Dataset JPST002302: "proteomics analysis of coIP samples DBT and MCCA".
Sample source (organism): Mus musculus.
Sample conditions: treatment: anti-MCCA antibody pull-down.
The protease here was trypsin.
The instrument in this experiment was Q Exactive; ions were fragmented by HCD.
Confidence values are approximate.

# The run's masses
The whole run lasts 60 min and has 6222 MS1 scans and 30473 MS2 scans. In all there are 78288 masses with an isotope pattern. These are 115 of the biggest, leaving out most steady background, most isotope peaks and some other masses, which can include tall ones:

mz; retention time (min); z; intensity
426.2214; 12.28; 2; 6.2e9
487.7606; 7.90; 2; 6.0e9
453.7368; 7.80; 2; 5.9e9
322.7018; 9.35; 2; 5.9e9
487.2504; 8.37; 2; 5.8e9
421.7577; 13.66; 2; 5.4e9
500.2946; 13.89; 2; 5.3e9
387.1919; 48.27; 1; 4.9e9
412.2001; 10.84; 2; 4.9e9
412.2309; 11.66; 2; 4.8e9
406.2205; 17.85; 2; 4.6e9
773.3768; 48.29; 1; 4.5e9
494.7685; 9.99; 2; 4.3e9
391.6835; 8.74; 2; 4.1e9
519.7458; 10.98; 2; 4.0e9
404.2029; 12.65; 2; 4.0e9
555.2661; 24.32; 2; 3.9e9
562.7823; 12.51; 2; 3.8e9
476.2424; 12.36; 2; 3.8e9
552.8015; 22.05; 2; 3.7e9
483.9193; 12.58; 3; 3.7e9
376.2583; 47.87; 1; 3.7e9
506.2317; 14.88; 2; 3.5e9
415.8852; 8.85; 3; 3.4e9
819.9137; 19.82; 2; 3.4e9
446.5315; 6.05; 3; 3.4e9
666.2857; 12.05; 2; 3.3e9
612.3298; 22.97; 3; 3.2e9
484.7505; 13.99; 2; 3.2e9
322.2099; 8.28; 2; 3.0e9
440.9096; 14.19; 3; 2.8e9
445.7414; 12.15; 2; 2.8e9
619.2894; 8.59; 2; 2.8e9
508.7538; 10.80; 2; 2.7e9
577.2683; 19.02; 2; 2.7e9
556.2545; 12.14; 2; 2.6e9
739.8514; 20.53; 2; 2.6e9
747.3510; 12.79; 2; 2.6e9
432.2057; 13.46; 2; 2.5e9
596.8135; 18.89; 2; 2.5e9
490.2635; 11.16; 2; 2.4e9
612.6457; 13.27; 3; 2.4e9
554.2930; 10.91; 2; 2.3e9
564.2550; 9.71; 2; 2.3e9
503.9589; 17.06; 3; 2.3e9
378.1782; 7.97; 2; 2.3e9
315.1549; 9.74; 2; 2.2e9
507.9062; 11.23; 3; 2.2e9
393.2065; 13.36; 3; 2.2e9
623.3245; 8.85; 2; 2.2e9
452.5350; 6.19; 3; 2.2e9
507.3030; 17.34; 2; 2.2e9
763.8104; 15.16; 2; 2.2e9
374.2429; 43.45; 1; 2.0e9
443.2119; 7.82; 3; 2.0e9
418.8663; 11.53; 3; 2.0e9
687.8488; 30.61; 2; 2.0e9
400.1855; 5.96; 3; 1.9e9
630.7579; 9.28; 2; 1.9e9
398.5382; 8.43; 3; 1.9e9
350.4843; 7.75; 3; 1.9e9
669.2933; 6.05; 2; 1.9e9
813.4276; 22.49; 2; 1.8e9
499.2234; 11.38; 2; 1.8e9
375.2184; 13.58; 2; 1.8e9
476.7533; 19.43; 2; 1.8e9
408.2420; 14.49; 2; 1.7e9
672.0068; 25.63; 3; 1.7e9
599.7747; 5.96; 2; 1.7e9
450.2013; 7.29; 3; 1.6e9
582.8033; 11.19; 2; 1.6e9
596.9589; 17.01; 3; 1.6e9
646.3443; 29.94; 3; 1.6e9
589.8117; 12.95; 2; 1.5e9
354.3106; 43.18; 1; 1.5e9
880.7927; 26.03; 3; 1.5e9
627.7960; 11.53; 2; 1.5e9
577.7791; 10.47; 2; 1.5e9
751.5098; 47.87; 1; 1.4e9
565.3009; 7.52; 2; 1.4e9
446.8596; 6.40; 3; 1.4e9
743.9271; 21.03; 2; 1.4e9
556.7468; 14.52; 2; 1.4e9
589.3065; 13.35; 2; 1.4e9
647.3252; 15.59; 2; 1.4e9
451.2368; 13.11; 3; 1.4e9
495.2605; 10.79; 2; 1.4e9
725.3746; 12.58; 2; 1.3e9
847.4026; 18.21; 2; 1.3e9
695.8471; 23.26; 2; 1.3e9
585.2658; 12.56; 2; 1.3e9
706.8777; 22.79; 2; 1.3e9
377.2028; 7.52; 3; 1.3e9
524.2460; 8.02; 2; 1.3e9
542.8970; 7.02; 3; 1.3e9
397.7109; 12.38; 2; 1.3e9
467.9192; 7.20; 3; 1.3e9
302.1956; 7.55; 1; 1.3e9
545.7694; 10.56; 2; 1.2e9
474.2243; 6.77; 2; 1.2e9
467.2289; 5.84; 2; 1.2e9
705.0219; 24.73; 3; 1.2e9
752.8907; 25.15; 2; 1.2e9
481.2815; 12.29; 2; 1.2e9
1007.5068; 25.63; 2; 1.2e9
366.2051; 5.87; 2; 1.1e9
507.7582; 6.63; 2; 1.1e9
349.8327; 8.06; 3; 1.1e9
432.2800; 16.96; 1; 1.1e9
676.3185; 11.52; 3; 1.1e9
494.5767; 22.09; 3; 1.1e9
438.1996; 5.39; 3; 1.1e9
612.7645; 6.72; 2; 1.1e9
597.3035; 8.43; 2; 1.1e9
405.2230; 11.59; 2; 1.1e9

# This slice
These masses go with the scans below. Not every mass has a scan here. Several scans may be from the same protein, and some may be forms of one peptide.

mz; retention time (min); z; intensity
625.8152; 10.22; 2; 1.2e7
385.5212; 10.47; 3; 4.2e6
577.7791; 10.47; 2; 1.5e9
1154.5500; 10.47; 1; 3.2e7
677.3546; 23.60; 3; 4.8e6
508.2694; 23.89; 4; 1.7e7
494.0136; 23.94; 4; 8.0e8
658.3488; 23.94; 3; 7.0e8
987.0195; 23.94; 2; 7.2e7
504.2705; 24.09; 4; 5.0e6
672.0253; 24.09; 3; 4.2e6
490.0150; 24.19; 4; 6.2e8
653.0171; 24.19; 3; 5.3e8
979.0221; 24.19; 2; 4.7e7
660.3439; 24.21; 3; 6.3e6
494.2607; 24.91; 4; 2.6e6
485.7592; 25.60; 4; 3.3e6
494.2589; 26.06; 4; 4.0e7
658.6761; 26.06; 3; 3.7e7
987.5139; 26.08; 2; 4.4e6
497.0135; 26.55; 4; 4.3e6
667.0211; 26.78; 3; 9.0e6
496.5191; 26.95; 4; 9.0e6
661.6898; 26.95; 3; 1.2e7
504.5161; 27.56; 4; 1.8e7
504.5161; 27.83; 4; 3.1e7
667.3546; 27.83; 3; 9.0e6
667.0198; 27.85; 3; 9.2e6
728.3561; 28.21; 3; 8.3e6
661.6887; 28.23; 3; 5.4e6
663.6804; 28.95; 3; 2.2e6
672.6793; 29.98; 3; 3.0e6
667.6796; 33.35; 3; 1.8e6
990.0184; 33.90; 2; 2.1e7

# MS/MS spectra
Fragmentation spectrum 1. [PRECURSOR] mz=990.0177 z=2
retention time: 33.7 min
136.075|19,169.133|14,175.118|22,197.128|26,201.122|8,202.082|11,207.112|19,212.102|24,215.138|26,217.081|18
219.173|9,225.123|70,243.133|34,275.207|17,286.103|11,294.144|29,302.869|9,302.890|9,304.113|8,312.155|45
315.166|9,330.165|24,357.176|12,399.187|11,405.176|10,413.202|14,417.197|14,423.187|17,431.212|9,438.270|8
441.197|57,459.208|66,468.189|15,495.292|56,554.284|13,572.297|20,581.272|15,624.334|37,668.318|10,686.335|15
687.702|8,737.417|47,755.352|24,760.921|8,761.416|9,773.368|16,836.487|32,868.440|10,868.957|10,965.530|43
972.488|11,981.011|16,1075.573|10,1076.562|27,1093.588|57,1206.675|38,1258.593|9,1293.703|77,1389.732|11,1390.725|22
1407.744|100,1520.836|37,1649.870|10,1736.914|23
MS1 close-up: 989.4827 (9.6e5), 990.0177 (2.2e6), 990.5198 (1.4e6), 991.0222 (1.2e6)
Peaks accounted for: no ion series assigned
Proposed sequence: unknown

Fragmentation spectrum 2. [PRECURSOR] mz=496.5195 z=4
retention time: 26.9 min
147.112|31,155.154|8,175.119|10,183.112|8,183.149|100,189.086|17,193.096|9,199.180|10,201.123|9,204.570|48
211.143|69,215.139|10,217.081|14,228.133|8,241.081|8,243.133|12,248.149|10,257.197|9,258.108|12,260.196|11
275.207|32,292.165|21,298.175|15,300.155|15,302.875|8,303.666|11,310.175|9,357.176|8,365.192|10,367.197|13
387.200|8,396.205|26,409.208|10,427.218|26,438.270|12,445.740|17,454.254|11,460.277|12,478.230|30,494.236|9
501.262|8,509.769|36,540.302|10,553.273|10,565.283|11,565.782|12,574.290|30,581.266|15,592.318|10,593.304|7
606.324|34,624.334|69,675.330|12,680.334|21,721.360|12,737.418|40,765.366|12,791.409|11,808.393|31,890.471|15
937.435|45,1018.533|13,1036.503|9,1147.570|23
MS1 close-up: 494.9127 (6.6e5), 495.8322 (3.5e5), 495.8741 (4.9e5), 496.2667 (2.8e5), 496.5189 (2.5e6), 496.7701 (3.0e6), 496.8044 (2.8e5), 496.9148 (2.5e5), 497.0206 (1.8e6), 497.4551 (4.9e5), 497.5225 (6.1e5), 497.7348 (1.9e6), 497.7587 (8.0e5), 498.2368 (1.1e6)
Peaks accounted for:
- y1, 147.112
- y2, 275.207
- y3, 438.270
- y4++, 248.149
- y5, 624.334
- y6, 737.418
- b2, 211.143
- b3, 298.175
- b4, 427.218
- b5, 540.302
- b7, 791.409
- b7++, 396.205
- b8, 890.471
- b8++, 445.740
- b9, 1018.533
- b9++, 509.769
- b10, 1147.570
- b10++, 574.290
- y2-H2O, 257.197
- y5-H2O, 606.324
- y5-H2O++, 303.666
- b4-H2O, 409.208
- b7-H2O++, 387.200
- b10-H2O++, 565.283
- b10-NH3++, 565.782
- a2, 183.149
- internal SE-CO, 189.086
- internal EL-CO, 215.139
- internal SE, 217.081
- internal LN, 228.133
- internal EL, 243.133
- internal QE, 258.108
- internal YK, 292.165
- internal LEG, 300.155
- internal ELN, 357.176
- internal LNH, 365.192
- internal EGYK, 478.230
- internal ELNH, 494.236
Proposed sequence: [Delta:H(2)C(2)]-LASELNHVQEVLEGYKK
Match confidence: high

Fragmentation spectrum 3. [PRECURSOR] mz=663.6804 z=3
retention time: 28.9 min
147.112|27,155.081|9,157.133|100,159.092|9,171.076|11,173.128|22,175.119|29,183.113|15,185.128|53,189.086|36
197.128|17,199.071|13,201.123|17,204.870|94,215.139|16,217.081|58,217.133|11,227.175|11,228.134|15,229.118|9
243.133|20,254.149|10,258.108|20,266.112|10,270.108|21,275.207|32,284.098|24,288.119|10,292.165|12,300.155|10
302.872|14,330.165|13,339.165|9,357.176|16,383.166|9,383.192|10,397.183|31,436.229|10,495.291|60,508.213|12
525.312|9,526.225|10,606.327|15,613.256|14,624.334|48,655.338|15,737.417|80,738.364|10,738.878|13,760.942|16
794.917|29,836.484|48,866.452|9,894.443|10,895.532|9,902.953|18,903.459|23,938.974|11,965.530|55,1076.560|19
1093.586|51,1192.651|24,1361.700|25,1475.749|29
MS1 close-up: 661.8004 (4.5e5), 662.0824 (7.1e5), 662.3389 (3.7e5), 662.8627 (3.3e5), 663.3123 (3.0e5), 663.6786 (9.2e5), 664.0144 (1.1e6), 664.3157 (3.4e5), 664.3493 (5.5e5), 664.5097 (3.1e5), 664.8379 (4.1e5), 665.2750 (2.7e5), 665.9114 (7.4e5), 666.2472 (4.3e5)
Peaks accounted for:
- y1, 147.112
- y2, 275.207
- y4, 495.291
- y5, 624.334
- y6, 737.417
- y7, 836.484
- y8, 965.530
- y9, 1093.586
- y10, 1192.651
- b2, 201.123
- y5-H2O, 606.327
- y9-NH3, 1076.560
- b2-H2O, 183.113
- a2, 173.128
- internal LEG, 300.155
- internal SEL, 330.165
- internal ELN-H2O, 339.165
- internal ELN, 357.176
Proposed sequence: LSSELNH[Oxidation]VQEVLEGYKK
Match confidence: moderate

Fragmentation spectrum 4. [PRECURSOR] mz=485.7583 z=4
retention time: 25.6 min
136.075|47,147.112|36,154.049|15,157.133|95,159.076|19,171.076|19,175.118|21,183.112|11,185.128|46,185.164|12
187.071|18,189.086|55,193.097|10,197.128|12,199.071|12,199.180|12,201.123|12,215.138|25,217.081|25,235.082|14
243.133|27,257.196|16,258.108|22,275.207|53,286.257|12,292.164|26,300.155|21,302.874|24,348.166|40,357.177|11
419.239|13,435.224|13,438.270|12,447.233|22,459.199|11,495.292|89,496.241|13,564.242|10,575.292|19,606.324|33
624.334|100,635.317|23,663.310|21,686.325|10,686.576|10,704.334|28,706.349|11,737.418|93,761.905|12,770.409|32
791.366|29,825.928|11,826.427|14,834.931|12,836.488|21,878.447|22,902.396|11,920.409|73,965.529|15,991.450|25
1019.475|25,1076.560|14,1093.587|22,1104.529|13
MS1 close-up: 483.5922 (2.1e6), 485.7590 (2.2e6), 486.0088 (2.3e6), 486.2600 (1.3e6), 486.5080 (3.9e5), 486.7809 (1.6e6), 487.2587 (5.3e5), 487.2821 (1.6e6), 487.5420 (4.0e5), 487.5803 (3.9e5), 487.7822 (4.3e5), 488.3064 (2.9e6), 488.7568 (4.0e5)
Compared with scan 2, the neutral mass is about 43.04 Da lighter. The peaks in common include that scan's y1, y2, y3, y5 and y6. Moved by the same mass: that scan's b10 to 1104.529.
Peaks accounted for:
- y1, 147.112
- y2, 275.207
- y3, 438.270
- y4, 495.292
- y5, 624.334
- y6, 737.418
- y7, 836.488
- y8, 965.529
- y9, 1093.587
- y13++, 770.409
- y14++, 834.931
- y15++, 878.447
- b2, 185.128
- b10, 1104.529
- y2-H2O, 257.196
- y5-H2O, 606.324
- y9-NH3, 1076.560
- y14-H2O++, 825.928
- a2, 157.133
- internal AS, 159.076
- internal EG, 187.071
- internal SE-CO, 189.086
- internal SE-H2O, 199.071
- internal EL-CO, 215.138
- internal SE, 217.081
- internal N[Ammonia-loss]H, 235.082
- internal EL, 243.133
- internal QE, 258.108
- internal YK, 292.164
- internal LEG, 300.155
- internal LN[Ammonia-loss]H, 348.166
- internal VQE, 357.177
- internal LN[Ammonia-loss]HV, 447.233
- Y immonium, 136.075
- y14-H2O++ isotope, 826.427
Proposed sequence: LASELN[Ammonia-loss]HVQEVLEGYKK
Match confidence: moderate

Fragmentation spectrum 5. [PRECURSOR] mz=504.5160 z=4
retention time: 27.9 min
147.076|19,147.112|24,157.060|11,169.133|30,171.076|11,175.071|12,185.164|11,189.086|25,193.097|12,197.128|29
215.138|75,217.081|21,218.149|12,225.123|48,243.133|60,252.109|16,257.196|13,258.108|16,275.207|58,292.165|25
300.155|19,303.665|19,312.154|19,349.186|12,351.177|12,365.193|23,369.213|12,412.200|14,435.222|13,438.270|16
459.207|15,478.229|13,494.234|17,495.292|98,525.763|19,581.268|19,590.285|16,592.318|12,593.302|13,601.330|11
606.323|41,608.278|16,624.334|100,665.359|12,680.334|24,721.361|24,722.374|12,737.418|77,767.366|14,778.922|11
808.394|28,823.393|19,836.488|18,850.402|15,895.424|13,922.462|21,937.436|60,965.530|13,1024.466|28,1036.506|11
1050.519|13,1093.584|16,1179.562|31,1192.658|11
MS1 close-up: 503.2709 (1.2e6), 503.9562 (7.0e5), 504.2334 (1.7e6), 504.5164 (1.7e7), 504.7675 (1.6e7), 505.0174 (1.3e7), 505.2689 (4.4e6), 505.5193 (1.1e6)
Peaks accounted for:
- y1, 147.112
- y2, 275.207
- y3, 438.270
- y4, 495.292
- y5, 624.334
- y6, 737.418
- y6++, 369.213
- y7, 836.488
- y8, 965.530
- y9, 1093.584
- y10, 1192.658
- y11++, 665.359
- y13++, 778.922
- b2, 243.133
- b4, 459.207
- b7, 823.393
- b7++, 412.200
- b8, 922.462
- b9, 1050.519
- b9++, 525.763
- b10, 1179.562
- b10++, 590.285
- y2-H2O, 257.196
- y5-H2O, 606.323
- y5-H2O++, 303.665
- b2-H2O, 225.123
- b3-H2O, 312.154
- a2, 215.138
- internal SS-CO, 147.076
- internal SS-H2O, 157.060
- internal SS, 175.071
- internal SE-CO, 189.086
- internal SE, 217.081
- internal NH, 252.109
- internal QE, 258.108
- internal YK, 292.165
- internal LEG, 300.155
- internal GYK, 349.186
- internal NHV, 351.177
- internal LNH, 365.193
- internal EGYK, 478.229
- internal ELNH, 494.234
Proposed sequence: [Acetyl]-LSSELNHVQEVLEGYKK
Match confidence: moderate

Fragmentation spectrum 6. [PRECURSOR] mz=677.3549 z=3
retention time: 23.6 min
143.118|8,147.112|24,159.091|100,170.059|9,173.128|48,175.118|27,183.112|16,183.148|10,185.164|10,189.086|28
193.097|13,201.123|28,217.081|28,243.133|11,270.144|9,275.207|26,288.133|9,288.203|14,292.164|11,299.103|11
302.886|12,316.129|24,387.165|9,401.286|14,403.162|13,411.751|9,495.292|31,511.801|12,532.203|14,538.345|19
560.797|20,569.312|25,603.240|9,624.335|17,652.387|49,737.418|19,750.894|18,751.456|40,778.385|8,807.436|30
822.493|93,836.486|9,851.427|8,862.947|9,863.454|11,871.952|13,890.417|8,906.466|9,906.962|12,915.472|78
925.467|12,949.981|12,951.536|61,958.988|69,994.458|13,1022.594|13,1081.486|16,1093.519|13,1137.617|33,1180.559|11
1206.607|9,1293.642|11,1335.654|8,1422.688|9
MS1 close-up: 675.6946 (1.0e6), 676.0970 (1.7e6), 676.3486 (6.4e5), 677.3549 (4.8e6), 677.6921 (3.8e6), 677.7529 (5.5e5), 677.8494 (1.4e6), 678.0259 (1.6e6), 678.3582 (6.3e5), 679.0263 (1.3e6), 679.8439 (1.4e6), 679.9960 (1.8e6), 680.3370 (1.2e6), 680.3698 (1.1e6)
Peaks accounted for:
- y1, 147.112
- y2, 275.207
- y4, 495.292
- y5, 624.335
- y6, 737.418
- y7, 836.486
- y12++, 750.894
- y13++, 807.436
- y14++, 871.952
- y15++, 915.472
- y16++, 958.988
- b2, 201.123
- b11, 1293.642
- y14-H2O++, 862.947
- y15-H2O++, 906.466
- y15-NH3++, 906.962
- y16-H2O++, 949.981
- b2-H2O, 183.112
- b3-H2O, 270.144
- a2, 173.128
- y14-H2O++ isotope, 863.454
Proposed sequence: LSSELNH[Carbamidomethyl]VQEVLEGYKK
Match confidence: moderate
Could also be: LSSELNHVQE[Carbamidomethyl]VLEGYKK, very low
Too few site-determining ions to place the modification firmly.

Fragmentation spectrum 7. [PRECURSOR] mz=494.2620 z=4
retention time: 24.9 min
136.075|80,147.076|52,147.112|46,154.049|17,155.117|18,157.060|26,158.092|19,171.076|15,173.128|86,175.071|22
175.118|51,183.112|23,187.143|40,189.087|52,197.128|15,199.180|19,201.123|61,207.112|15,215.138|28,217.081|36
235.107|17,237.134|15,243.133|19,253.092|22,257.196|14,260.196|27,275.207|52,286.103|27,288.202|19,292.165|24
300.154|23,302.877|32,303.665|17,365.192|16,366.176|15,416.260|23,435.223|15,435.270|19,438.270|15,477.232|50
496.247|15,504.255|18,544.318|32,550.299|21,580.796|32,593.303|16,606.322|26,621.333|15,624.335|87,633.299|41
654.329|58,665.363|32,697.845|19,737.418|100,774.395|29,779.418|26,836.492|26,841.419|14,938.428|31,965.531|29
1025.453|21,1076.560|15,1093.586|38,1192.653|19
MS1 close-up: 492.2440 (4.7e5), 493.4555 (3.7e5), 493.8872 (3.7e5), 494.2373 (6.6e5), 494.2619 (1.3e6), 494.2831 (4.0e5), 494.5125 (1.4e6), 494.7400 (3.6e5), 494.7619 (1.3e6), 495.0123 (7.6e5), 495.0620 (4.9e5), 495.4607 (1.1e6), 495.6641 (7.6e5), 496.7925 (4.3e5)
Peaks accounted for:
- y1, 147.112
- y2, 275.207
- y3, 438.270
- y5, 624.335
- y6, 737.418
- y7, 836.492
- y8, 965.531
- y9, 1093.586
- y10, 1192.653
- y11++, 665.363
- b2, 201.123
- y2-H2O, 257.196
- y5-H2O, 606.322
- y5-H2O++, 303.665
- y9-NH3, 1076.560
- b2-H2O, 183.112
- b9-NH3++, 496.247
- a2, 173.128
- internal SS-CO, 147.076
- internal SS-H2O, 157.060
- internal SS, 175.071
- internal SE-CO, 189.087
- internal EL-CO, 215.138
- internal SE, 217.081
- internal HV, 237.134
- internal EL, 243.133
- internal YK, 292.165
- internal LEG, 300.154
- internal LNH, 365.192
- Y immonium, 136.075
Proposed sequence: LSSELNHVQEVLEGYKK at M+1
Match confidence: low
Could also be: LSSELN[Deamidated]HVQEVLEGYKK, low
A deamidated peptide is hard to tell from a heavier isotope of the unmodified one.

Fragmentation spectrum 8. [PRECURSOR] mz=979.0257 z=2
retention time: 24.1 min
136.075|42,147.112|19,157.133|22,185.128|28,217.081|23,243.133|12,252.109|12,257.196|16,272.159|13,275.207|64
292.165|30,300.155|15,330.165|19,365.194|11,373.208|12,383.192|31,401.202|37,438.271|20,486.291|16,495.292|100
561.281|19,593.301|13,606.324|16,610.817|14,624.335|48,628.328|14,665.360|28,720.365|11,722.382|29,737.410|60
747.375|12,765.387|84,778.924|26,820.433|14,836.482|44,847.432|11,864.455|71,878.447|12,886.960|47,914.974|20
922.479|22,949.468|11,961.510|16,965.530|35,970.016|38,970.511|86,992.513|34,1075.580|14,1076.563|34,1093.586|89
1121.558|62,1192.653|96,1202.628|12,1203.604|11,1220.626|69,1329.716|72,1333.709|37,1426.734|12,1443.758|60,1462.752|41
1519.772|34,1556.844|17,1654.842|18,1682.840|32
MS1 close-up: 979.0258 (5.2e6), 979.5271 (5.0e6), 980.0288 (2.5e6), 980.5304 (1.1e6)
Against scan 2, the neutral mass is about 26.01 Da lighter. Shared peaks include scan 2's y1, y2, y3 and y5. Shifted by that mass: scan 2's b2 to 185.128, b3 to 272.159, b4 to 401.202, b7 to 765.387, b8 to 864.455.
Peaks accounted for:
- y1, 147.112
- y2, 275.207
- y3, 438.271
- y4, 495.292
- y5, 624.335
- y7, 836.482
- y8, 965.530
- y9, 1093.586
- y10, 1192.653
- y11, 1329.716
- y11++, 665.360
- y12, 1443.758
- y12++, 722.382
- y13, 1556.844
- y13++, 778.924
- y15++, 886.960
- y16++, 922.479
- b2, 185.128
- b3, 272.159
- b4, 401.202
- b6, 628.328
- b7, 765.387
- b8, 864.455
- b9, 992.513
- b10, 1121.558
- b10++, 561.281
- b11, 1220.626
- b11++, 610.817
- b12, 1333.709
- b13, 1462.752
- b14, 1519.772
- b15, 1682.840
- y2-H2O, 257.196
- y5-H2O, 606.324
- y9-H2O, 1075.580
- y9-NH3, 1076.563
- y12-NH3, 1426.734
- y15-NH3++, 878.447
- b4-H2O, 383.192
- b7-H2O, 747.375
- b8-NH3, 847.432
- b11-NH3, 1203.604
- a2, 157.133
- a4, 373.208
- a15, 1654.842
- precursor-H2O++, 970.016
- precursor-NH3++, 970.511
- internal SE, 217.081
- internal EL, 243.133
- internal NH, 252.109
- internal YK, 292.165
- internal LEG, 300.155
- internal SEL, 330.165
- internal LNH, 365.194
- Y immonium, 136.075
Proposed sequence: LASELNHVQEVLEGYKK
Match confidence: very high

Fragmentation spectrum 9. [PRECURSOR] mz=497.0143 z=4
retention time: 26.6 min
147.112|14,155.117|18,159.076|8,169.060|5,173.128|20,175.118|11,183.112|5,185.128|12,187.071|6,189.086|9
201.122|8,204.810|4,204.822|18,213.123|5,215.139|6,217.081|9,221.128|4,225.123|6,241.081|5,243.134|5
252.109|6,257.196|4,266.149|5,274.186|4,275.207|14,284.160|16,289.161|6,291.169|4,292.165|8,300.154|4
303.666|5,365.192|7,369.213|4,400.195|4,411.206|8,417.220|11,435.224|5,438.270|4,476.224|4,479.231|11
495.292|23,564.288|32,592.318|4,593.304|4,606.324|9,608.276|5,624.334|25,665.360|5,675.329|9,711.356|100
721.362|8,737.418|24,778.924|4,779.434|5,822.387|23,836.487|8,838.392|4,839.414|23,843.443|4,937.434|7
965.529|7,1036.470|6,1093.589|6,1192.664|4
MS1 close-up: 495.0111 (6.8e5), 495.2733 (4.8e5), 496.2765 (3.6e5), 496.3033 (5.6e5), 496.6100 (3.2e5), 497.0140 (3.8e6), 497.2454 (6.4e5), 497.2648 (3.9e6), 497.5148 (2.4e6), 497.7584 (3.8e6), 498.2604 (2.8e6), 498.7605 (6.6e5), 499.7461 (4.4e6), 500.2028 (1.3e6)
Relative to scan 8, the neutral mass is about 27.99 Da heavier. The peaks in common include scan 8's y4, y5, y7, y8, y9, y10, y11++ and y13++. Shifted by that mass: that scan's b2 to 213.123, b3 to 300.154.
Peaks accounted for:
- y1, 147.112
- y2, 275.207
- y3, 438.270
- y4, 495.292
- y5, 624.334
- y6, 737.418
- y6++, 369.213
- y7, 836.487
- y8, 965.529
- y9, 1093.589
- y10, 1192.664
- y11++, 665.360
- y13++, 778.924
- y14++, 843.443
- b2, 213.123
- b3, 300.154
- y2-H2O, 257.196
- y5-H2O, 606.324
- y5-H2O++, 303.666
- a2, 185.128
- internal LNH, 365.192
Proposed sequence: [Formyl]-LASELNHVQEVLEGYKK
Match confidence: low
Could also be: LAS[Formyl]ELNHVQEVLEGYKK, very low
Too few site-determining ions to place the modification firmly.

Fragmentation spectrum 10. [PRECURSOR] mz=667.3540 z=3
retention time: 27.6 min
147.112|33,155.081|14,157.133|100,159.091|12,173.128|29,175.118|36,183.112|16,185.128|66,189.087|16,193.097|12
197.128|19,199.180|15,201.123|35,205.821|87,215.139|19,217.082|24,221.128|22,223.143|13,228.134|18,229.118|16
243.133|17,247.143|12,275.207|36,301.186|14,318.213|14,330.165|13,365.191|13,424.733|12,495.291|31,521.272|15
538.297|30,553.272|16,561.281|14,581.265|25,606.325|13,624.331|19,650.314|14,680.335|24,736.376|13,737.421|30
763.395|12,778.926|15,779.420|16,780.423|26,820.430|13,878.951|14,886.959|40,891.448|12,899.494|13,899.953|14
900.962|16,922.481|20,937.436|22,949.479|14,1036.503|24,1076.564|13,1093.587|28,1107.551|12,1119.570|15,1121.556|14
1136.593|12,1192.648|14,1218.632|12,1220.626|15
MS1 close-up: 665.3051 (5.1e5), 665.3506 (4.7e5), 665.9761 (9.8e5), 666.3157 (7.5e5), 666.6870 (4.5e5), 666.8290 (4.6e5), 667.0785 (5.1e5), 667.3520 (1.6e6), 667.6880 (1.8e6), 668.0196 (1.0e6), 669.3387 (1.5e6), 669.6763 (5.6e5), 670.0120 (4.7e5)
Relative to scan 8, the neutral mass is about 43.00 Da heavier. The peaks in common include scan 8's y2, y4, y5, y9, y10, y13++, y15++ and y16++. Moved by the same mass: scan 8's b2 to 228.134.
Peaks accounted for:
- y1, 147.112
- y2, 275.207
- y4, 495.291
- y5, 624.331
- y6, 737.421
- y9, 1093.587
- y10, 1192.648
- y13++, 778.926
- y15++, 886.959
- y16++, 922.481
- b2, 228.134
- y5-H2O, 606.325
- y9-NH3, 1076.564
- y9-H2O++, 538.297
- internal SEL, 330.165
- internal LNH, 365.191
Proposed sequence: [Carbamyl]-LASELNHVQEVLEGYKK
Match confidence: moderate

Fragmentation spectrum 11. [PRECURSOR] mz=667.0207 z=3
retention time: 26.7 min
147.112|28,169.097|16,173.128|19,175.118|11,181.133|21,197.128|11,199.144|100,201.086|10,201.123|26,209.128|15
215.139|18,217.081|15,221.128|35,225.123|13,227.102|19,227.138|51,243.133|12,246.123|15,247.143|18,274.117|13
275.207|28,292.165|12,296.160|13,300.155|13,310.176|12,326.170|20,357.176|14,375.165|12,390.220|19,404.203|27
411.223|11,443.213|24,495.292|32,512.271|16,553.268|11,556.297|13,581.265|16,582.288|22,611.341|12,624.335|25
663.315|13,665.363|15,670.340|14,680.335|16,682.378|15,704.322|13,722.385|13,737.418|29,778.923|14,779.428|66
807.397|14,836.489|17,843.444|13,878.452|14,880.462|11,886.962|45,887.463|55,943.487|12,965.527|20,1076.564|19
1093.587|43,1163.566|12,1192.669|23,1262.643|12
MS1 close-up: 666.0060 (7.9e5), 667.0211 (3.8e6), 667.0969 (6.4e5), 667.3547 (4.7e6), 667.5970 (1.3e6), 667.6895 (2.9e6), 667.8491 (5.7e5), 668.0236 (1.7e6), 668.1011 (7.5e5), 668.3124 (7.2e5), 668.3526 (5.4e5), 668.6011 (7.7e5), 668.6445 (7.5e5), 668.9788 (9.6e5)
Peaks accounted for:
- y1, 147.112
- y2, 275.207
- y4, 495.292
- y5, 624.335
- y6, 737.418
- y7, 836.489
- y8, 965.527
- y9, 1093.587
- y11++, 665.363
- y12++, 722.385
- y13++, 778.923
- y14++, 843.444
- y15++, 886.962
- b2, 227.138
- b4, 443.213
- b5, 556.297
- b6, 670.340
- b7, 807.397
- b7++, 404.203
- b10, 1163.566
- b10++, 582.288
- b11, 1262.643
- y9-NH3, 1076.564
- y15-NH3++, 878.452
- b2-H2O, 209.128
- b3-H2O, 296.160
- a2, 199.144
- internal EL-CO, 215.139
- internal SE, 217.081
- internal EL-H2O, 225.123
- internal EL, 243.133
- internal YK, 292.165
- internal LEG, 300.155
- internal ELN, 357.176
- y15++ isotope, 887.463
Proposed sequence: [Delta:H(2)C(2)]-LSSELNHVQEVLEGYKK
Match confidence: low

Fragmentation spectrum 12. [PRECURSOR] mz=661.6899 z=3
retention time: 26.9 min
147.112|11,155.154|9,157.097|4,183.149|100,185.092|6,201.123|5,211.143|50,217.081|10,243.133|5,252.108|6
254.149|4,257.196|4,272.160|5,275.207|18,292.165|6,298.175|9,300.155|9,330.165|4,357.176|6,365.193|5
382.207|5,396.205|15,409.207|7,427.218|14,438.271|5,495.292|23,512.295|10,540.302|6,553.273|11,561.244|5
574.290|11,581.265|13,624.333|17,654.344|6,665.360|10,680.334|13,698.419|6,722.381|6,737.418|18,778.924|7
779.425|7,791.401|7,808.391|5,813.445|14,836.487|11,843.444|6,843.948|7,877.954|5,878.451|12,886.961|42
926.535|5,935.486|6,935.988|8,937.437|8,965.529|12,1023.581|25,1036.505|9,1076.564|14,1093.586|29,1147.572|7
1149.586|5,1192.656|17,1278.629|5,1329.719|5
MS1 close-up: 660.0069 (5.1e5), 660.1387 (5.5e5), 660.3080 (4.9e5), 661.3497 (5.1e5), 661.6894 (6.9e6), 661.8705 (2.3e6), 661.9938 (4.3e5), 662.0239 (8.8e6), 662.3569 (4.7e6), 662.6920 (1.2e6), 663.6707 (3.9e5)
Same neutral mass as scan 2, at another charge and at about the same time. The peaks in common include scan 2's b7++, b10, b10++, y1, y2, y3, y5 and y6.
Peaks accounted for:
- y1, 147.112
- y2, 275.207
- y3, 438.271
- y4, 495.292
- y5, 624.333
- y6, 737.418
- y7, 836.487
- y8, 965.529
- y9, 1093.586
- y10, 1192.656
- y11, 1329.719
- y11++, 665.360
- y12++, 722.381
- y13++, 778.924
- y14++, 843.444
- y15++, 886.961
- b2, 211.143
- b3, 298.175
- b4, 427.218
- b5, 540.302
- b6, 654.344
- b7, 791.401
- b7++, 396.205
- b10, 1147.572
- b10++, 574.290
- y2-H2O, 257.196
- y9-NH3, 1076.564
- y15-H2O++, 877.954
- y15-NH3++, 878.451
- b4-H2O, 409.207
- a2, 183.149
- internal SE, 217.081
- internal EL, 243.133
- internal NH, 252.108
- internal YK, 292.165
- internal LEG, 300.155
- internal SEL, 330.165
- internal ELN, 357.176
- internal LNH, 365.193
- y13++ isotope, 779.425
- y14++ isotope, 843.948
Proposed sequence: [Delta:H(2)C(2)]-LASELNHVQEVLEGYKK
Match confidence: moderate

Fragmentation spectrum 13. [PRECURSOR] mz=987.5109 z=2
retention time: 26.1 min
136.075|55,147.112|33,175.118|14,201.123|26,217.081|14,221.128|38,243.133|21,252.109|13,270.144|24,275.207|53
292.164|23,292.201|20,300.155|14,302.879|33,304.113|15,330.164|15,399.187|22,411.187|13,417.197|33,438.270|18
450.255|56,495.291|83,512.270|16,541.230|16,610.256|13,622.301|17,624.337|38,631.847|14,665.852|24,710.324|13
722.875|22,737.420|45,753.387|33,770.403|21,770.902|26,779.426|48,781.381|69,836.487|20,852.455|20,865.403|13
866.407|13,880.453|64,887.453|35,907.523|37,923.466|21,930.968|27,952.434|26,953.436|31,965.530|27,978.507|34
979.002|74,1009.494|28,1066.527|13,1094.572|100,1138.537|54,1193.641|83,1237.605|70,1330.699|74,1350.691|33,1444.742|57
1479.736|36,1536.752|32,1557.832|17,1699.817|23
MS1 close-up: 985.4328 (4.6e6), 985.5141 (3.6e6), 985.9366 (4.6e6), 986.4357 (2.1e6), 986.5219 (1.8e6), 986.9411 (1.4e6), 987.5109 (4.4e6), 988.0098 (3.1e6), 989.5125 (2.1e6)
Peaks accounted for:
- y1, 147.112
- y2, 275.207
- y3, 438.270
- y4, 495.291
- y5, 624.337
- y6, 737.420
- y7, 836.487
- y8, 965.530
- y9, 1094.572
- y10, 1193.641
- y11, 1330.699
- y11++, 665.852
- y12, 1444.742
- y12++, 722.875
- y13, 1557.832
- y15++, 887.453
- y16++, 930.968
- b2, 201.123
- b4, 417.197
- b7, 781.381
- b8, 880.453
- b9, 1009.494
- b10, 1138.537
- b11, 1237.605
- b12, 1350.691
- b13, 1479.736
- b14, 1536.752
- b15, 1699.817
- y13-H2O++, 770.403
- y13-NH3++, 770.902
- b3-H2O, 270.144
- b4-H2O, 399.187
- b5-H2O, 512.270
- a7, 753.387
- a8, 852.455
- precursor-H2O++, 978.507
- precursor-NH3++, 979.002
- internal SE, 217.081
- internal EL, 243.133
- internal NH, 252.109
- internal YK, 292.164
- internal LEG, 300.155
- internal SSE, 304.113
- internal SEL, 330.164
- Y immonium, 136.075
Proposed sequence: LSSELNHVQ[Deamidated]EVLEGYKK
Match confidence: very high

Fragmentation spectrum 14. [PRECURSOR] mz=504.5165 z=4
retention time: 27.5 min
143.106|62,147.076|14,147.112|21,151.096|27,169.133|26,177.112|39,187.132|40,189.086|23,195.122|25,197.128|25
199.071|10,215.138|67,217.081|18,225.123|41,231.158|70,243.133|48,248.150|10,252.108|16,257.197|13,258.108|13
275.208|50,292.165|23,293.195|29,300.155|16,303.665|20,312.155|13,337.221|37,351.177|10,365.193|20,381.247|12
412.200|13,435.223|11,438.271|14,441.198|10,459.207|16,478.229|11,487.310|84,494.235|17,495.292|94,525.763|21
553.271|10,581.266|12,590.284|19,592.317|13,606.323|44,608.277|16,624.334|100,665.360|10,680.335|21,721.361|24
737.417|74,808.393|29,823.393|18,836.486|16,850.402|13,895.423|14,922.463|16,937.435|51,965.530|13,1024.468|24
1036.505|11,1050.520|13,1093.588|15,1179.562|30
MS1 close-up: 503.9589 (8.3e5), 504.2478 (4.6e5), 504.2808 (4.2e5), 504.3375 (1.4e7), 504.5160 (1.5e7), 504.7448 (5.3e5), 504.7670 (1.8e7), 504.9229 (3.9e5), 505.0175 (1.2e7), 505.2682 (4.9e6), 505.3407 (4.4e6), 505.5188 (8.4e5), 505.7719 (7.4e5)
Relative to scan 13, this peptide measures about 41.03 Da heavier. Shared peaks include that scan's y1, y2, y3, y4, y5, y6, y7 and y8. Moved by the same mass: scan 13's b9 to 1050.520, b10 to 1179.562.
Peaks accounted for:
- y1, 147.112
- y2, 275.208
- y3, 438.271
- y4, 495.292
- y4++, 248.150
- y5, 624.334
- y6, 737.417
- y7, 836.486
- y8, 965.530
- y9, 1093.588
- y11++, 665.360
- b2, 243.133
- b4, 459.207
- b7, 823.393
- b7++, 412.200
- b8, 922.463
- b9, 1050.520
- b9++, 525.763
- b10, 1179.562
- b10++, 590.284
- y2-H2O, 257.197
- y5-H2O, 606.323
- y5-H2O++, 303.665
- b2-H2O, 225.123
- b3-H2O, 312.155
- b4-H2O, 441.198
- a2, 215.138
- internal SE-CO, 189.086
- internal SE-H2O, 199.071
- internal SE, 217.081
- internal NH, 252.108
- internal QE, 258.108
- internal YK, 292.165
- internal LEG, 300.155
- internal NHV, 351.177
- internal LNH, 365.193
- internal EGYK, 478.229
- internal ELNH, 494.235
Proposed sequence: [Acetyl]-LSSELNHVQEVLEGYKK
Match confidence: moderate

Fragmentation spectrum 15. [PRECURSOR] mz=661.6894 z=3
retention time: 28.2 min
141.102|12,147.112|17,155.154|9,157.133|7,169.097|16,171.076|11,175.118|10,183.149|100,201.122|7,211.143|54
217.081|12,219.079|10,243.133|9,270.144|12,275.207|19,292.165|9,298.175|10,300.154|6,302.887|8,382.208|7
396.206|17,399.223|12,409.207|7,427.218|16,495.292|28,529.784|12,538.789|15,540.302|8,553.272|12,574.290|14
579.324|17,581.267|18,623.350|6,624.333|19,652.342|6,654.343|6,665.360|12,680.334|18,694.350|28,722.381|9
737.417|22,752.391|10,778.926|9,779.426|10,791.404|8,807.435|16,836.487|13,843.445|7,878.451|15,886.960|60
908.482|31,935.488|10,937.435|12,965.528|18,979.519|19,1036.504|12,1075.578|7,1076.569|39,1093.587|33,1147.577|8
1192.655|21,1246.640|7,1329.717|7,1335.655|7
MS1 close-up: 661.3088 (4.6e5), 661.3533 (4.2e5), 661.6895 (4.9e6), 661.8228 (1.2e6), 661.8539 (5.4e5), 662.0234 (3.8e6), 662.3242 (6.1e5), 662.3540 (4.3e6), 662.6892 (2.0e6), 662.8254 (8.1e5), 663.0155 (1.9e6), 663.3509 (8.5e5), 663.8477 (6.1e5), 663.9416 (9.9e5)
Same neutral mass as scan 2, at another charge. Shared peaks include that scan's b7, b7++, b10, b10++, y1, y2, y5 and y6.
Peaks accounted for:
- y1, 147.112
- y2, 275.207
- y4, 495.292
- y5, 624.333
- y6, 737.417
- y7, 836.487
- y8, 965.528
- y9, 1093.587
- y10, 1192.655
- y11, 1329.717
- y11++, 665.360
- y12++, 722.381
- y13++, 778.926
- y14++, 843.445
- y15++, 886.960
- b2, 211.143
- b3, 298.175
- b4, 427.218
- b5, 540.302
- b6, 654.343
- b7, 791.404
- b7++, 396.206
- b10, 1147.577
- b10++, 574.290
- b11, 1246.640
- y9-H2O, 1075.578
- y9-NH3, 1076.569
- y9-NH3++, 538.789
- y15-NH3++, 878.451
- b4-H2O, 409.207
- a2, 183.149
- a4, 399.223
- internal SE, 217.081
- internal EL, 243.133
- internal YK, 292.165
- internal LEG, 300.154
- y13++ isotope, 779.426
Proposed sequence: [Delta:H(2)C(2)]-LASELNHVQEVLEGYKK
Match confidence: low

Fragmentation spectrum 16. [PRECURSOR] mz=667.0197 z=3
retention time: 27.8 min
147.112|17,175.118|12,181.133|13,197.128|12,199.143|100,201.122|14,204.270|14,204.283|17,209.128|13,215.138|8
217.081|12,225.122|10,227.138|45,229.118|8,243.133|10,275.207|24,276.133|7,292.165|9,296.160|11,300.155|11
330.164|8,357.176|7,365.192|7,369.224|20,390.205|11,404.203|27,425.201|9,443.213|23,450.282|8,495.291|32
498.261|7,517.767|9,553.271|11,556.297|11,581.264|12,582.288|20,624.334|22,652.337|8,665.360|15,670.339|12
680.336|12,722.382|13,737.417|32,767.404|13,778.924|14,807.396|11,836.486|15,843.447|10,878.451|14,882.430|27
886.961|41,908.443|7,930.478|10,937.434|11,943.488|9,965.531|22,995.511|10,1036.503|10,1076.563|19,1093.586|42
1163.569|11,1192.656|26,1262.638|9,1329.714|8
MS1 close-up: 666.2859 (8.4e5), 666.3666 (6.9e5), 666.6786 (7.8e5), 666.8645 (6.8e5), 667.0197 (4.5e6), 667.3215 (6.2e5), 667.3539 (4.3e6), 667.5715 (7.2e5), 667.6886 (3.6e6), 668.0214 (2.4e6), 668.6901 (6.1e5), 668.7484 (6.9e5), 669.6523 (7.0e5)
Against scan 13, this peptide measures about 25.03 Da heavier. The peaks in common include that scan's y1, y2, y4, y5, y6, y7 and y8. Moved by the same mass: scan 13's b10 to 1163.569, b11 to 1262.638.
Peaks accounted for:
- y1, 147.112
- y2, 275.207
- y4, 495.291
- y5, 624.334
- y6, 737.417
- y7, 836.486
- y8, 965.531
- y9, 1093.586
- y10, 1192.656
- y11, 1329.714
- y11++, 665.360
- y12++, 722.382
- y13++, 778.924
- y14++, 843.447
- y15++, 886.961
- y16++, 930.478
- b2, 227.138
- b4, 443.213
- b5, 556.297
- b6, 670.339
- b7, 807.396
- b7++, 404.203
- b9++, 517.767
- b10, 1163.569
- b10++, 582.288
- b11, 1262.638
- y9-NH3, 1076.563
- y15-NH3++, 878.451
- b2-H2O, 209.128
- b3-H2O, 296.160
- b4-H2O, 425.201
- a2, 199.143
- internal EV-CO, 201.122
- internal EL-CO, 215.138
- internal SE, 217.081
- internal EL-H2O, 225.122
- internal EV, 229.118
- internal EL, 243.133
- internal YK, 292.165
- internal LEG, 300.155
- internal SEL, 330.164
- internal ELN, 357.176
- internal LNH, 365.192
Proposed sequence: [Delta:H(2)C(2)]-LSSELNHVQEVLEGYKK
Match confidence: moderate

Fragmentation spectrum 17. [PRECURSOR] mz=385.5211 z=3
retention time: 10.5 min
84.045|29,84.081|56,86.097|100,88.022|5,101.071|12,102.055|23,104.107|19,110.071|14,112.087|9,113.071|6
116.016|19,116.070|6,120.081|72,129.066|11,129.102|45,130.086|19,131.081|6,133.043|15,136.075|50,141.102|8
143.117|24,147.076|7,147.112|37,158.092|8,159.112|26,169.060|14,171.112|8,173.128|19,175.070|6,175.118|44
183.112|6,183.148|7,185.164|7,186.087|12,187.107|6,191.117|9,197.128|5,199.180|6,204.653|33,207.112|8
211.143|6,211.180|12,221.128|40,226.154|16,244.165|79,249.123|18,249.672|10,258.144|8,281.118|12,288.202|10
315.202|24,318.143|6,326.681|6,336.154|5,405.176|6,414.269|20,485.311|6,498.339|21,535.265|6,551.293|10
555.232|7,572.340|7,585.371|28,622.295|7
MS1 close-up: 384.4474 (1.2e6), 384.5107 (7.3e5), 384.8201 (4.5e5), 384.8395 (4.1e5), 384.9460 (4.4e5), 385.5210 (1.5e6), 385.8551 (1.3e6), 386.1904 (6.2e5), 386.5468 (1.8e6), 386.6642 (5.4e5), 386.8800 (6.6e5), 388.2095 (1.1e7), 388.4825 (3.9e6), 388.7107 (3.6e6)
Peaks accounted for:
- y1, 147.112
- y2, 244.165
- y3, 315.202
- y4, 414.269
- y5, 485.311
- y6, 572.340
- b2, 249.123
- b3, 336.154
- y1-H2O, 129.102
- y1-NH3, 130.086
- y2-H2O, 226.154
- b3-H2O, 318.143
- b4-H2O, 405.176
- a2, 221.128
- internal SAV, 258.144
- K-NH3 immonium, 84.081
- F immonium, 120.081
- C(cam) immonium, 133.043
Proposed sequence: TFSSC[Carbamidomethyl]SAVAPK
Match confidence: very high

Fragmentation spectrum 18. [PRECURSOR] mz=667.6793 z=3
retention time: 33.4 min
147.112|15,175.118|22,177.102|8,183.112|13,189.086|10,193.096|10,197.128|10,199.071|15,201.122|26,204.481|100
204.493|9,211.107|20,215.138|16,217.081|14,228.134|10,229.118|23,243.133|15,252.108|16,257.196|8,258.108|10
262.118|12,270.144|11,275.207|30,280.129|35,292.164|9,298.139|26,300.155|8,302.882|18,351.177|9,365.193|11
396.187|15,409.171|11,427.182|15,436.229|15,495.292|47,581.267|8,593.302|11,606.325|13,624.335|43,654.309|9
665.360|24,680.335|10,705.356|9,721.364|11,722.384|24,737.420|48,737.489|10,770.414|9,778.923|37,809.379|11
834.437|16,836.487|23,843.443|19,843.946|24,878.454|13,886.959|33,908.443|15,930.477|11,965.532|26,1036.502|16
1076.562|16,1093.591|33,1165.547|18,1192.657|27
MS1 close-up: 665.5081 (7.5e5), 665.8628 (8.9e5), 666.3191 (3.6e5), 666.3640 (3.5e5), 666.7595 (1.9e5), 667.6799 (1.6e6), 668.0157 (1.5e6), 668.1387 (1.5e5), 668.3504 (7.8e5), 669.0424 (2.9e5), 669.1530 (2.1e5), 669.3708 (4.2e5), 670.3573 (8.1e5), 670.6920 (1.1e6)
Compared with scan 13, this peptide measures about 27.01 Da heavier. Recurring here: scan 13's y1, y2, y4, y5, y6, y7 and y8. Moved by the same mass: that scan's b9 to 1036.502, b10 to 1165.547.
Peaks accounted for:
- y1, 147.112
- y2, 275.207
- y4, 495.292
- y5, 624.335
- y6, 737.420
- y7, 836.487
- y8, 965.532
- y9, 1093.591
- y10, 1192.657
- y11++, 665.360
- y12++, 722.384
- y13++, 778.923
- y14++, 843.443
- y15++, 886.959
- y16++, 930.477
- b2, 229.118
- b7, 809.379
- b8, 908.443
- b9, 1036.502
- b10, 1165.547
- y2-H2O, 257.196
- y5-H2O, 606.325
- y9-NH3, 1076.562
- y13-NH3++, 770.414
- y14-H2O++, 834.437
- y15-NH3++, 878.454
- b2-H2O, 211.107
- b3-H2O, 298.139
- b4-H2O, 427.182
- b6-H2O, 654.309
- b7-H2O++, 396.187
- a2, 201.122
- internal SE-CO, 189.086
- internal SE-H2O, 199.071
- internal EL-CO, 215.138
- internal SE, 217.081
- internal LN, 228.134
- internal EL, 243.133
- internal NH, 252.108
- internal QE, 258.108
- internal YK, 292.164
- internal LEG, 300.155
- internal NHV, 351.177
- internal LNH, 365.193
- y14++ isotope, 843.946
Proposed sequence: [Formyl]-LSSELNHVQEVLEGYKK
Match confidence: high

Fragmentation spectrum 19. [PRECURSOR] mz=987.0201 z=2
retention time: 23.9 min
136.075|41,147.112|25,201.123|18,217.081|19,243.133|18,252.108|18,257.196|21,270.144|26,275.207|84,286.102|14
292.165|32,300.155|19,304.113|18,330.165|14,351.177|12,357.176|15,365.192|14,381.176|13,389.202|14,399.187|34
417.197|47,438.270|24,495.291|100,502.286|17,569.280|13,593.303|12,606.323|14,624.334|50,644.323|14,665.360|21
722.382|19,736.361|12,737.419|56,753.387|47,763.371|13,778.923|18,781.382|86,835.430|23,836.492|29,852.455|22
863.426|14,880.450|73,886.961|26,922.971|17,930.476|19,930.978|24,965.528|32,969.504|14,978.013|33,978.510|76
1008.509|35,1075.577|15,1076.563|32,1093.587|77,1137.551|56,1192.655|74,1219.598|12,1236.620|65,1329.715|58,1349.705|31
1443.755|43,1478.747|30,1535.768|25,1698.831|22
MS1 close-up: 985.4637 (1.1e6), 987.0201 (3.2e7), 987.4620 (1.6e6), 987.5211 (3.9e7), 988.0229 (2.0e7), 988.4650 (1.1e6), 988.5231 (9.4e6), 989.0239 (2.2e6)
Relative to scan 13, the neutral mass is about 0.98 Da lighter. Shared peaks include that scan's y1, y2, y3, y4, y5, y6, y7 and y8. Moved by the same mass: that scan's b9 to 1008.509, b10 to 1137.551, b11 to 1236.620, b12 to 1349.705, b13 to 1478.747.
Peaks accounted for:
- y1, 147.112
- y2, 275.207
- y3, 438.270
- y4, 495.291
- y5, 624.334
- y6, 737.419
- y7, 836.492
- y8, 965.528
- y9, 1093.587
- y10, 1192.655
- y11, 1329.715
- y11++, 665.360
- y12, 1443.755
- y12++, 722.382
- y13++, 778.923
- y15++, 886.961
- y16++, 930.476
- b2, 201.123
- b4, 417.197
- b6, 644.323
- b7, 781.382
- b8, 880.450
- b9, 1008.509
- b10, 1137.551
- b10++, 569.280
- b11, 1236.620
- b12, 1349.705
- b13, 1478.747
- b14, 1535.768
- b15, 1698.831
- y2-H2O, 257.196
- y5-H2O, 606.323
- y9-H2O, 1075.577
- y9-NH3, 1076.563
- b3-H2O, 270.144
- b4-H2O, 399.187
- b7-H2O, 763.371
- b8-NH3, 863.426
- b11-NH3, 1219.598
- a4, 389.202
- a7, 753.387
- a8, 852.455
- precursor-H2O++, 978.013
- precursor-NH3++, 978.510
- internal SE, 217.081
- internal EL, 243.133
- internal NH, 252.108
- internal SSE-H2O, 286.102
- internal YK, 292.165
- internal LEG, 300.155
- internal SSE, 304.113
- internal SEL, 330.165
- internal NHV, 351.177
- internal ELN, 357.176
- internal LNH, 365.192
- Y immonium, 136.075
- y16++ isotope, 930.978
Proposed sequence: LSSELNHVQEVLEGYKK
Match confidence: very high

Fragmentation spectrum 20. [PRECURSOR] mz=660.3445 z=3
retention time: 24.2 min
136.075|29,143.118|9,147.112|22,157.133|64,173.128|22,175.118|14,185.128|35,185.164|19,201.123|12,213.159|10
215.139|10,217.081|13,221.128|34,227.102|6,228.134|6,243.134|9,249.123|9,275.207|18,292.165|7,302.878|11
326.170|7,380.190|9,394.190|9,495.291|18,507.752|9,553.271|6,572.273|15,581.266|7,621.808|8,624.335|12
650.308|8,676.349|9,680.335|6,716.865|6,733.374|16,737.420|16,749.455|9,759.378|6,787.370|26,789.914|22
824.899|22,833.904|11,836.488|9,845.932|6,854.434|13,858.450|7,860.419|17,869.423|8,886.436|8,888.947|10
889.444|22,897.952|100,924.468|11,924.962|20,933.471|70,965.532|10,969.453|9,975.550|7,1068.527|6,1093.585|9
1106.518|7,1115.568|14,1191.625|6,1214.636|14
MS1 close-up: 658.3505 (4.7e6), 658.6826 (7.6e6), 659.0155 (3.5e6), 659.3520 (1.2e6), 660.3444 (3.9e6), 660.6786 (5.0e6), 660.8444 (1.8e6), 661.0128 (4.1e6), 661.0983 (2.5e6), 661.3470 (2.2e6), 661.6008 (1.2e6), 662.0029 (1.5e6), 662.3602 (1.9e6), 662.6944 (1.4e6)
Peaks accounted for: no ion series assigned
Proposed sequence: no reliable match

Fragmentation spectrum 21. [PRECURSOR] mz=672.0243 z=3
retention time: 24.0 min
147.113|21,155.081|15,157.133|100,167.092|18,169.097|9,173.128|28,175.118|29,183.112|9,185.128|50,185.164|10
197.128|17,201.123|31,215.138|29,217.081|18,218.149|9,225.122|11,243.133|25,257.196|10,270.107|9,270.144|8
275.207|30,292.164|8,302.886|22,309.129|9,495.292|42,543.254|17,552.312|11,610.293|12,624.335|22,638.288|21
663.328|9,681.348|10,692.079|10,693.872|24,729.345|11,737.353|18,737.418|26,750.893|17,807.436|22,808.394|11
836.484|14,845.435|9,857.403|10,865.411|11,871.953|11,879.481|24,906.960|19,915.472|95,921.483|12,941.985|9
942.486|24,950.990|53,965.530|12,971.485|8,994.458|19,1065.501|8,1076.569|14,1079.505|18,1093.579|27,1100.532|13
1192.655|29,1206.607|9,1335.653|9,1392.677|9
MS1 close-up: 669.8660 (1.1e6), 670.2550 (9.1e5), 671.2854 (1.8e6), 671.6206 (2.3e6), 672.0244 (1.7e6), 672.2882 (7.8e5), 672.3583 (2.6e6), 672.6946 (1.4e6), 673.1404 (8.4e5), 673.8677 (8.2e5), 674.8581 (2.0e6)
Against scan 8, this peptide measures about 57.01 Da heavier. Recurring here: that scan's y1, y2, y4, y5, y7, y8, y9 and y10. Moved by the same mass, divided by the ion's charge: scan 8's b8 to 921.483, y11++ to 693.872, y12++ to 750.893, y13++ to 807.436, y15++ to 915.472.
Peaks accounted for:
- y1, 147.113
- y2, 275.207
- y4, 495.292
- y5, 624.335
- y6, 737.418
- y7, 836.484
- y8, 965.530
- y9, 1093.579
- y10, 1192.655
- y11++, 693.872
- y12++, 750.893
- y13++, 807.436
- y14++, 871.953
- y15++, 915.472
- y16++, 950.990
- b2, 185.128
- b8, 921.483
- y2-H2O, 257.196
- y9-NH3, 1076.569
- y15-NH3++, 906.960
- y16-H2O++, 941.985
- y16-NH3++, 942.486
- a2, 157.133
- internal EL-CO, 215.138
- internal SE, 217.081
- internal EL-H2O, 225.122
- internal EL, 243.133
- internal YK, 292.164
- internal NH[Carbamidomethyl], 309.129
Proposed sequence: LASELNH[Carbamidomethyl]VQEVLEGYKK
Match confidence: high

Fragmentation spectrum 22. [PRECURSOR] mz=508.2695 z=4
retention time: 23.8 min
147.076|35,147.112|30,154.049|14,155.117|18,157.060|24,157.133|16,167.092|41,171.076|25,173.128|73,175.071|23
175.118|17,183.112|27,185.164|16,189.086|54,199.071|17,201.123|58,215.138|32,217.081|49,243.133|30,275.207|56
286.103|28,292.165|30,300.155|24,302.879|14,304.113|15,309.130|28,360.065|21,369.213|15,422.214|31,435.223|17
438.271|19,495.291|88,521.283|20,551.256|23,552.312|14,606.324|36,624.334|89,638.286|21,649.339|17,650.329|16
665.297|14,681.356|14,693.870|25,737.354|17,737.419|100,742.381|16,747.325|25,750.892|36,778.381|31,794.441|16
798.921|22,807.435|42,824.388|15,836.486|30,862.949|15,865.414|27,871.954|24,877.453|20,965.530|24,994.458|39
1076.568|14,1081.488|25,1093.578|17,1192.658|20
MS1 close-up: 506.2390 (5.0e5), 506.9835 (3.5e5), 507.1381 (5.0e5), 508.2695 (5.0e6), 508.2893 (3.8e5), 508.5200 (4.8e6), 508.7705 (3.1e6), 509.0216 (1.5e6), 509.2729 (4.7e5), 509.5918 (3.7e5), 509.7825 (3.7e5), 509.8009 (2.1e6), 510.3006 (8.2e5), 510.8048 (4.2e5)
Relative to scan 19, this peptide measures about 57.02 Da heavier. The peaks in common include that scan's y3, y4, y5, y6, y7, y8, y9 and y10. Moved by the same mass, divided by the ion's charge: that scan's y11++ to 693.870, y12++ to 750.892, y13++ to 807.435.
Peaks accounted for:
- y1, 147.112
- y2, 275.207
- y3, 438.271
- y4, 495.291
- y5, 624.334
- y6, 737.419
- y6++, 369.213
- y7, 836.486
- y8, 965.530
- y9, 1093.578
- y10, 1192.658
- y11++, 693.870
- y12++, 750.892
- y13++, 807.435
- y14++, 871.954
- b2, 201.123
- y5-H2O, 606.324
- y9-NH3, 1076.568
- y12-NH3++, 742.381
- y13-NH3++, 798.921
- y14-H2O++, 862.949
- b2-H2O, 183.112
- a2, 173.128
- internal SS-CO, 147.076
- internal SS-H2O, 157.060
- internal SS, 175.071
- internal SE-CO, 189.086
- internal SE-H2O, 199.071
- internal EL-CO, 215.138
- internal SE, 217.081
- internal EL, 243.133
- internal SSE-H2O, 286.103
- internal YK, 292.165
- internal LEG, 300.155
- internal SSE, 304.113
- internal NH[Carbamidomethyl], 309.130
- internal LNH[Carbamidomethyl], 422.214
- internal LNH[Carbamidomethyl]V, 521.283
- internal ELNH[Carbamidomethyl], 551.256
Proposed sequence: LSSELNH[Carbamidomethyl]VQEVLEGYKK
Match confidence: high

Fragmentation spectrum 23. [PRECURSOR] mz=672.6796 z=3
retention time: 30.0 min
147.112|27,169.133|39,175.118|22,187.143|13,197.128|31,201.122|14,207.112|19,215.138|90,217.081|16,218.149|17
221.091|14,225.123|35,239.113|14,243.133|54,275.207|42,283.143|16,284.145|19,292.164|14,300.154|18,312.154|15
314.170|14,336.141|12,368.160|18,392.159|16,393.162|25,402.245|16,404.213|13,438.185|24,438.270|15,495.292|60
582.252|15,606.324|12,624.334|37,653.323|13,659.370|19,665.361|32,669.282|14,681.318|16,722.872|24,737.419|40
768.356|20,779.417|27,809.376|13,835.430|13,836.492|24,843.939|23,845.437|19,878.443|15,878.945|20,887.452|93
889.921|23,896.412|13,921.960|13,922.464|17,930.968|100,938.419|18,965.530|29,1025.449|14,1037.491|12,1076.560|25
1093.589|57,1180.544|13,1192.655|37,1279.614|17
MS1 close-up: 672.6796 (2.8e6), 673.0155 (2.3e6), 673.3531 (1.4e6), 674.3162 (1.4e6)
Peaks accounted for:
- y1, 147.112
- y2, 275.207
- y3, 438.270
- y4, 495.292
- y5, 624.334
- y6, 737.419
- y7, 836.492
- y8, 965.530
- y9, 1093.589
- y10, 1192.655
- y11++, 665.361
- b10, 1180.544
- b11, 1279.614
- y5-H2O, 606.324
- y9-NH3, 1076.560
- y15-NH3++, 878.443
- y16-NH3++, 921.960
- internal LEG, 300.154
- y15-NH3++ isotope, 878.945
- y16-NH3++ isotope, 922.464
Proposed sequence: [Carbamyl]-LSSELNHVQEVLEGYKK
Match confidence: low

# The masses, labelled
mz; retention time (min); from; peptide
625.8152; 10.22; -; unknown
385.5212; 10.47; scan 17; TFSSC[Carbamidomethyl]SAVAPK
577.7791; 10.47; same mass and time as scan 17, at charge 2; TFSSC[Carbamidomethyl]SAVAPK
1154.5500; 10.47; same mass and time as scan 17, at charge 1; TFSSC[Carbamidomethyl]SAVAPK
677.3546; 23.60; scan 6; LSSELNH[Carbamidomethyl]VQEVLEGYKK (uncertain)
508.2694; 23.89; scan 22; LSSELNH[Carbamidomethyl]VQEVLEGYKK
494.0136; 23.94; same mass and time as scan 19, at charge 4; LSSELNHVQEVLEGYKK
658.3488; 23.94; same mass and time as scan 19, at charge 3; LSSELNHVQEVLEGYKK
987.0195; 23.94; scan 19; LSSELNHVQEVLEGYKK
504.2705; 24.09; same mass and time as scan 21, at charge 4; LASELNH[Carbamidomethyl]VQEVLEGYKK
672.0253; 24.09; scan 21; LASELNH[Carbamidomethyl]VQEVLEGYKK
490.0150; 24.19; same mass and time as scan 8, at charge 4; LASELNHVQEVLEGYKK
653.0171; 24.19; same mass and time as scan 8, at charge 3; LASELNHVQEVLEGYKK
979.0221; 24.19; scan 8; LASELNHVQEVLEGYKK
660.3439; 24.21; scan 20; unknown
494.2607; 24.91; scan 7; LSSELNHVQEVLEGYKK at M+1 (uncertain)
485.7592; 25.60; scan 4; LASELN[Ammonia-loss]HVQEVLEGYKK (uncertain)
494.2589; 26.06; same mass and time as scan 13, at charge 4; LSSELNHVQ[Deamidated]EVLEGYKK
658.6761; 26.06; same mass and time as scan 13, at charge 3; LSSELNHVQ[Deamidated]EVLEGYKK
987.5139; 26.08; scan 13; LSSELNHVQ[Deamidated]EVLEGYKK
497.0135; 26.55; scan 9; [Formyl]-LASELNHVQEVLEGYKK (site uncertain)
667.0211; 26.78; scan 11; [Delta:H(2)C(2)]-LSSELNHVQEVLEGYKK (uncertain)
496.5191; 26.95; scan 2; [Delta:H(2)C(2)]-LASELNHVQEVLEGYKK
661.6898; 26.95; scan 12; [Delta:H(2)C(2)]-LASELNHVQEVLEGYKK (uncertain)
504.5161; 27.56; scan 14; [Acetyl]-LSSELNHVQEVLEGYKK (uncertain)
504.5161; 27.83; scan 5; [Acetyl]-LSSELNHVQEVLEGYKK (uncertain)
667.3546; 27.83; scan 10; [Carbamyl]-LASELNHVQEVLEGYKK (uncertain)
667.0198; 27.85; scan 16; [Delta:H(2)C(2)]-LSSELNHVQEVLEGYKK (uncertain)
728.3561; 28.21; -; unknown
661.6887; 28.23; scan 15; [Delta:H(2)C(2)]-LASELNHVQEVLEGYKK (uncertain)
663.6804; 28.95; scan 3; LSSELNH[Oxidation]VQEVLEGYKK (uncertain)
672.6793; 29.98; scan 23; [Carbamyl]-LSSELNHVQEVLEGYKK (only a guess)
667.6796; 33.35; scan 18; [Formyl]-LSSELNHVQEVLEGYKK
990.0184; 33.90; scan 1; unknown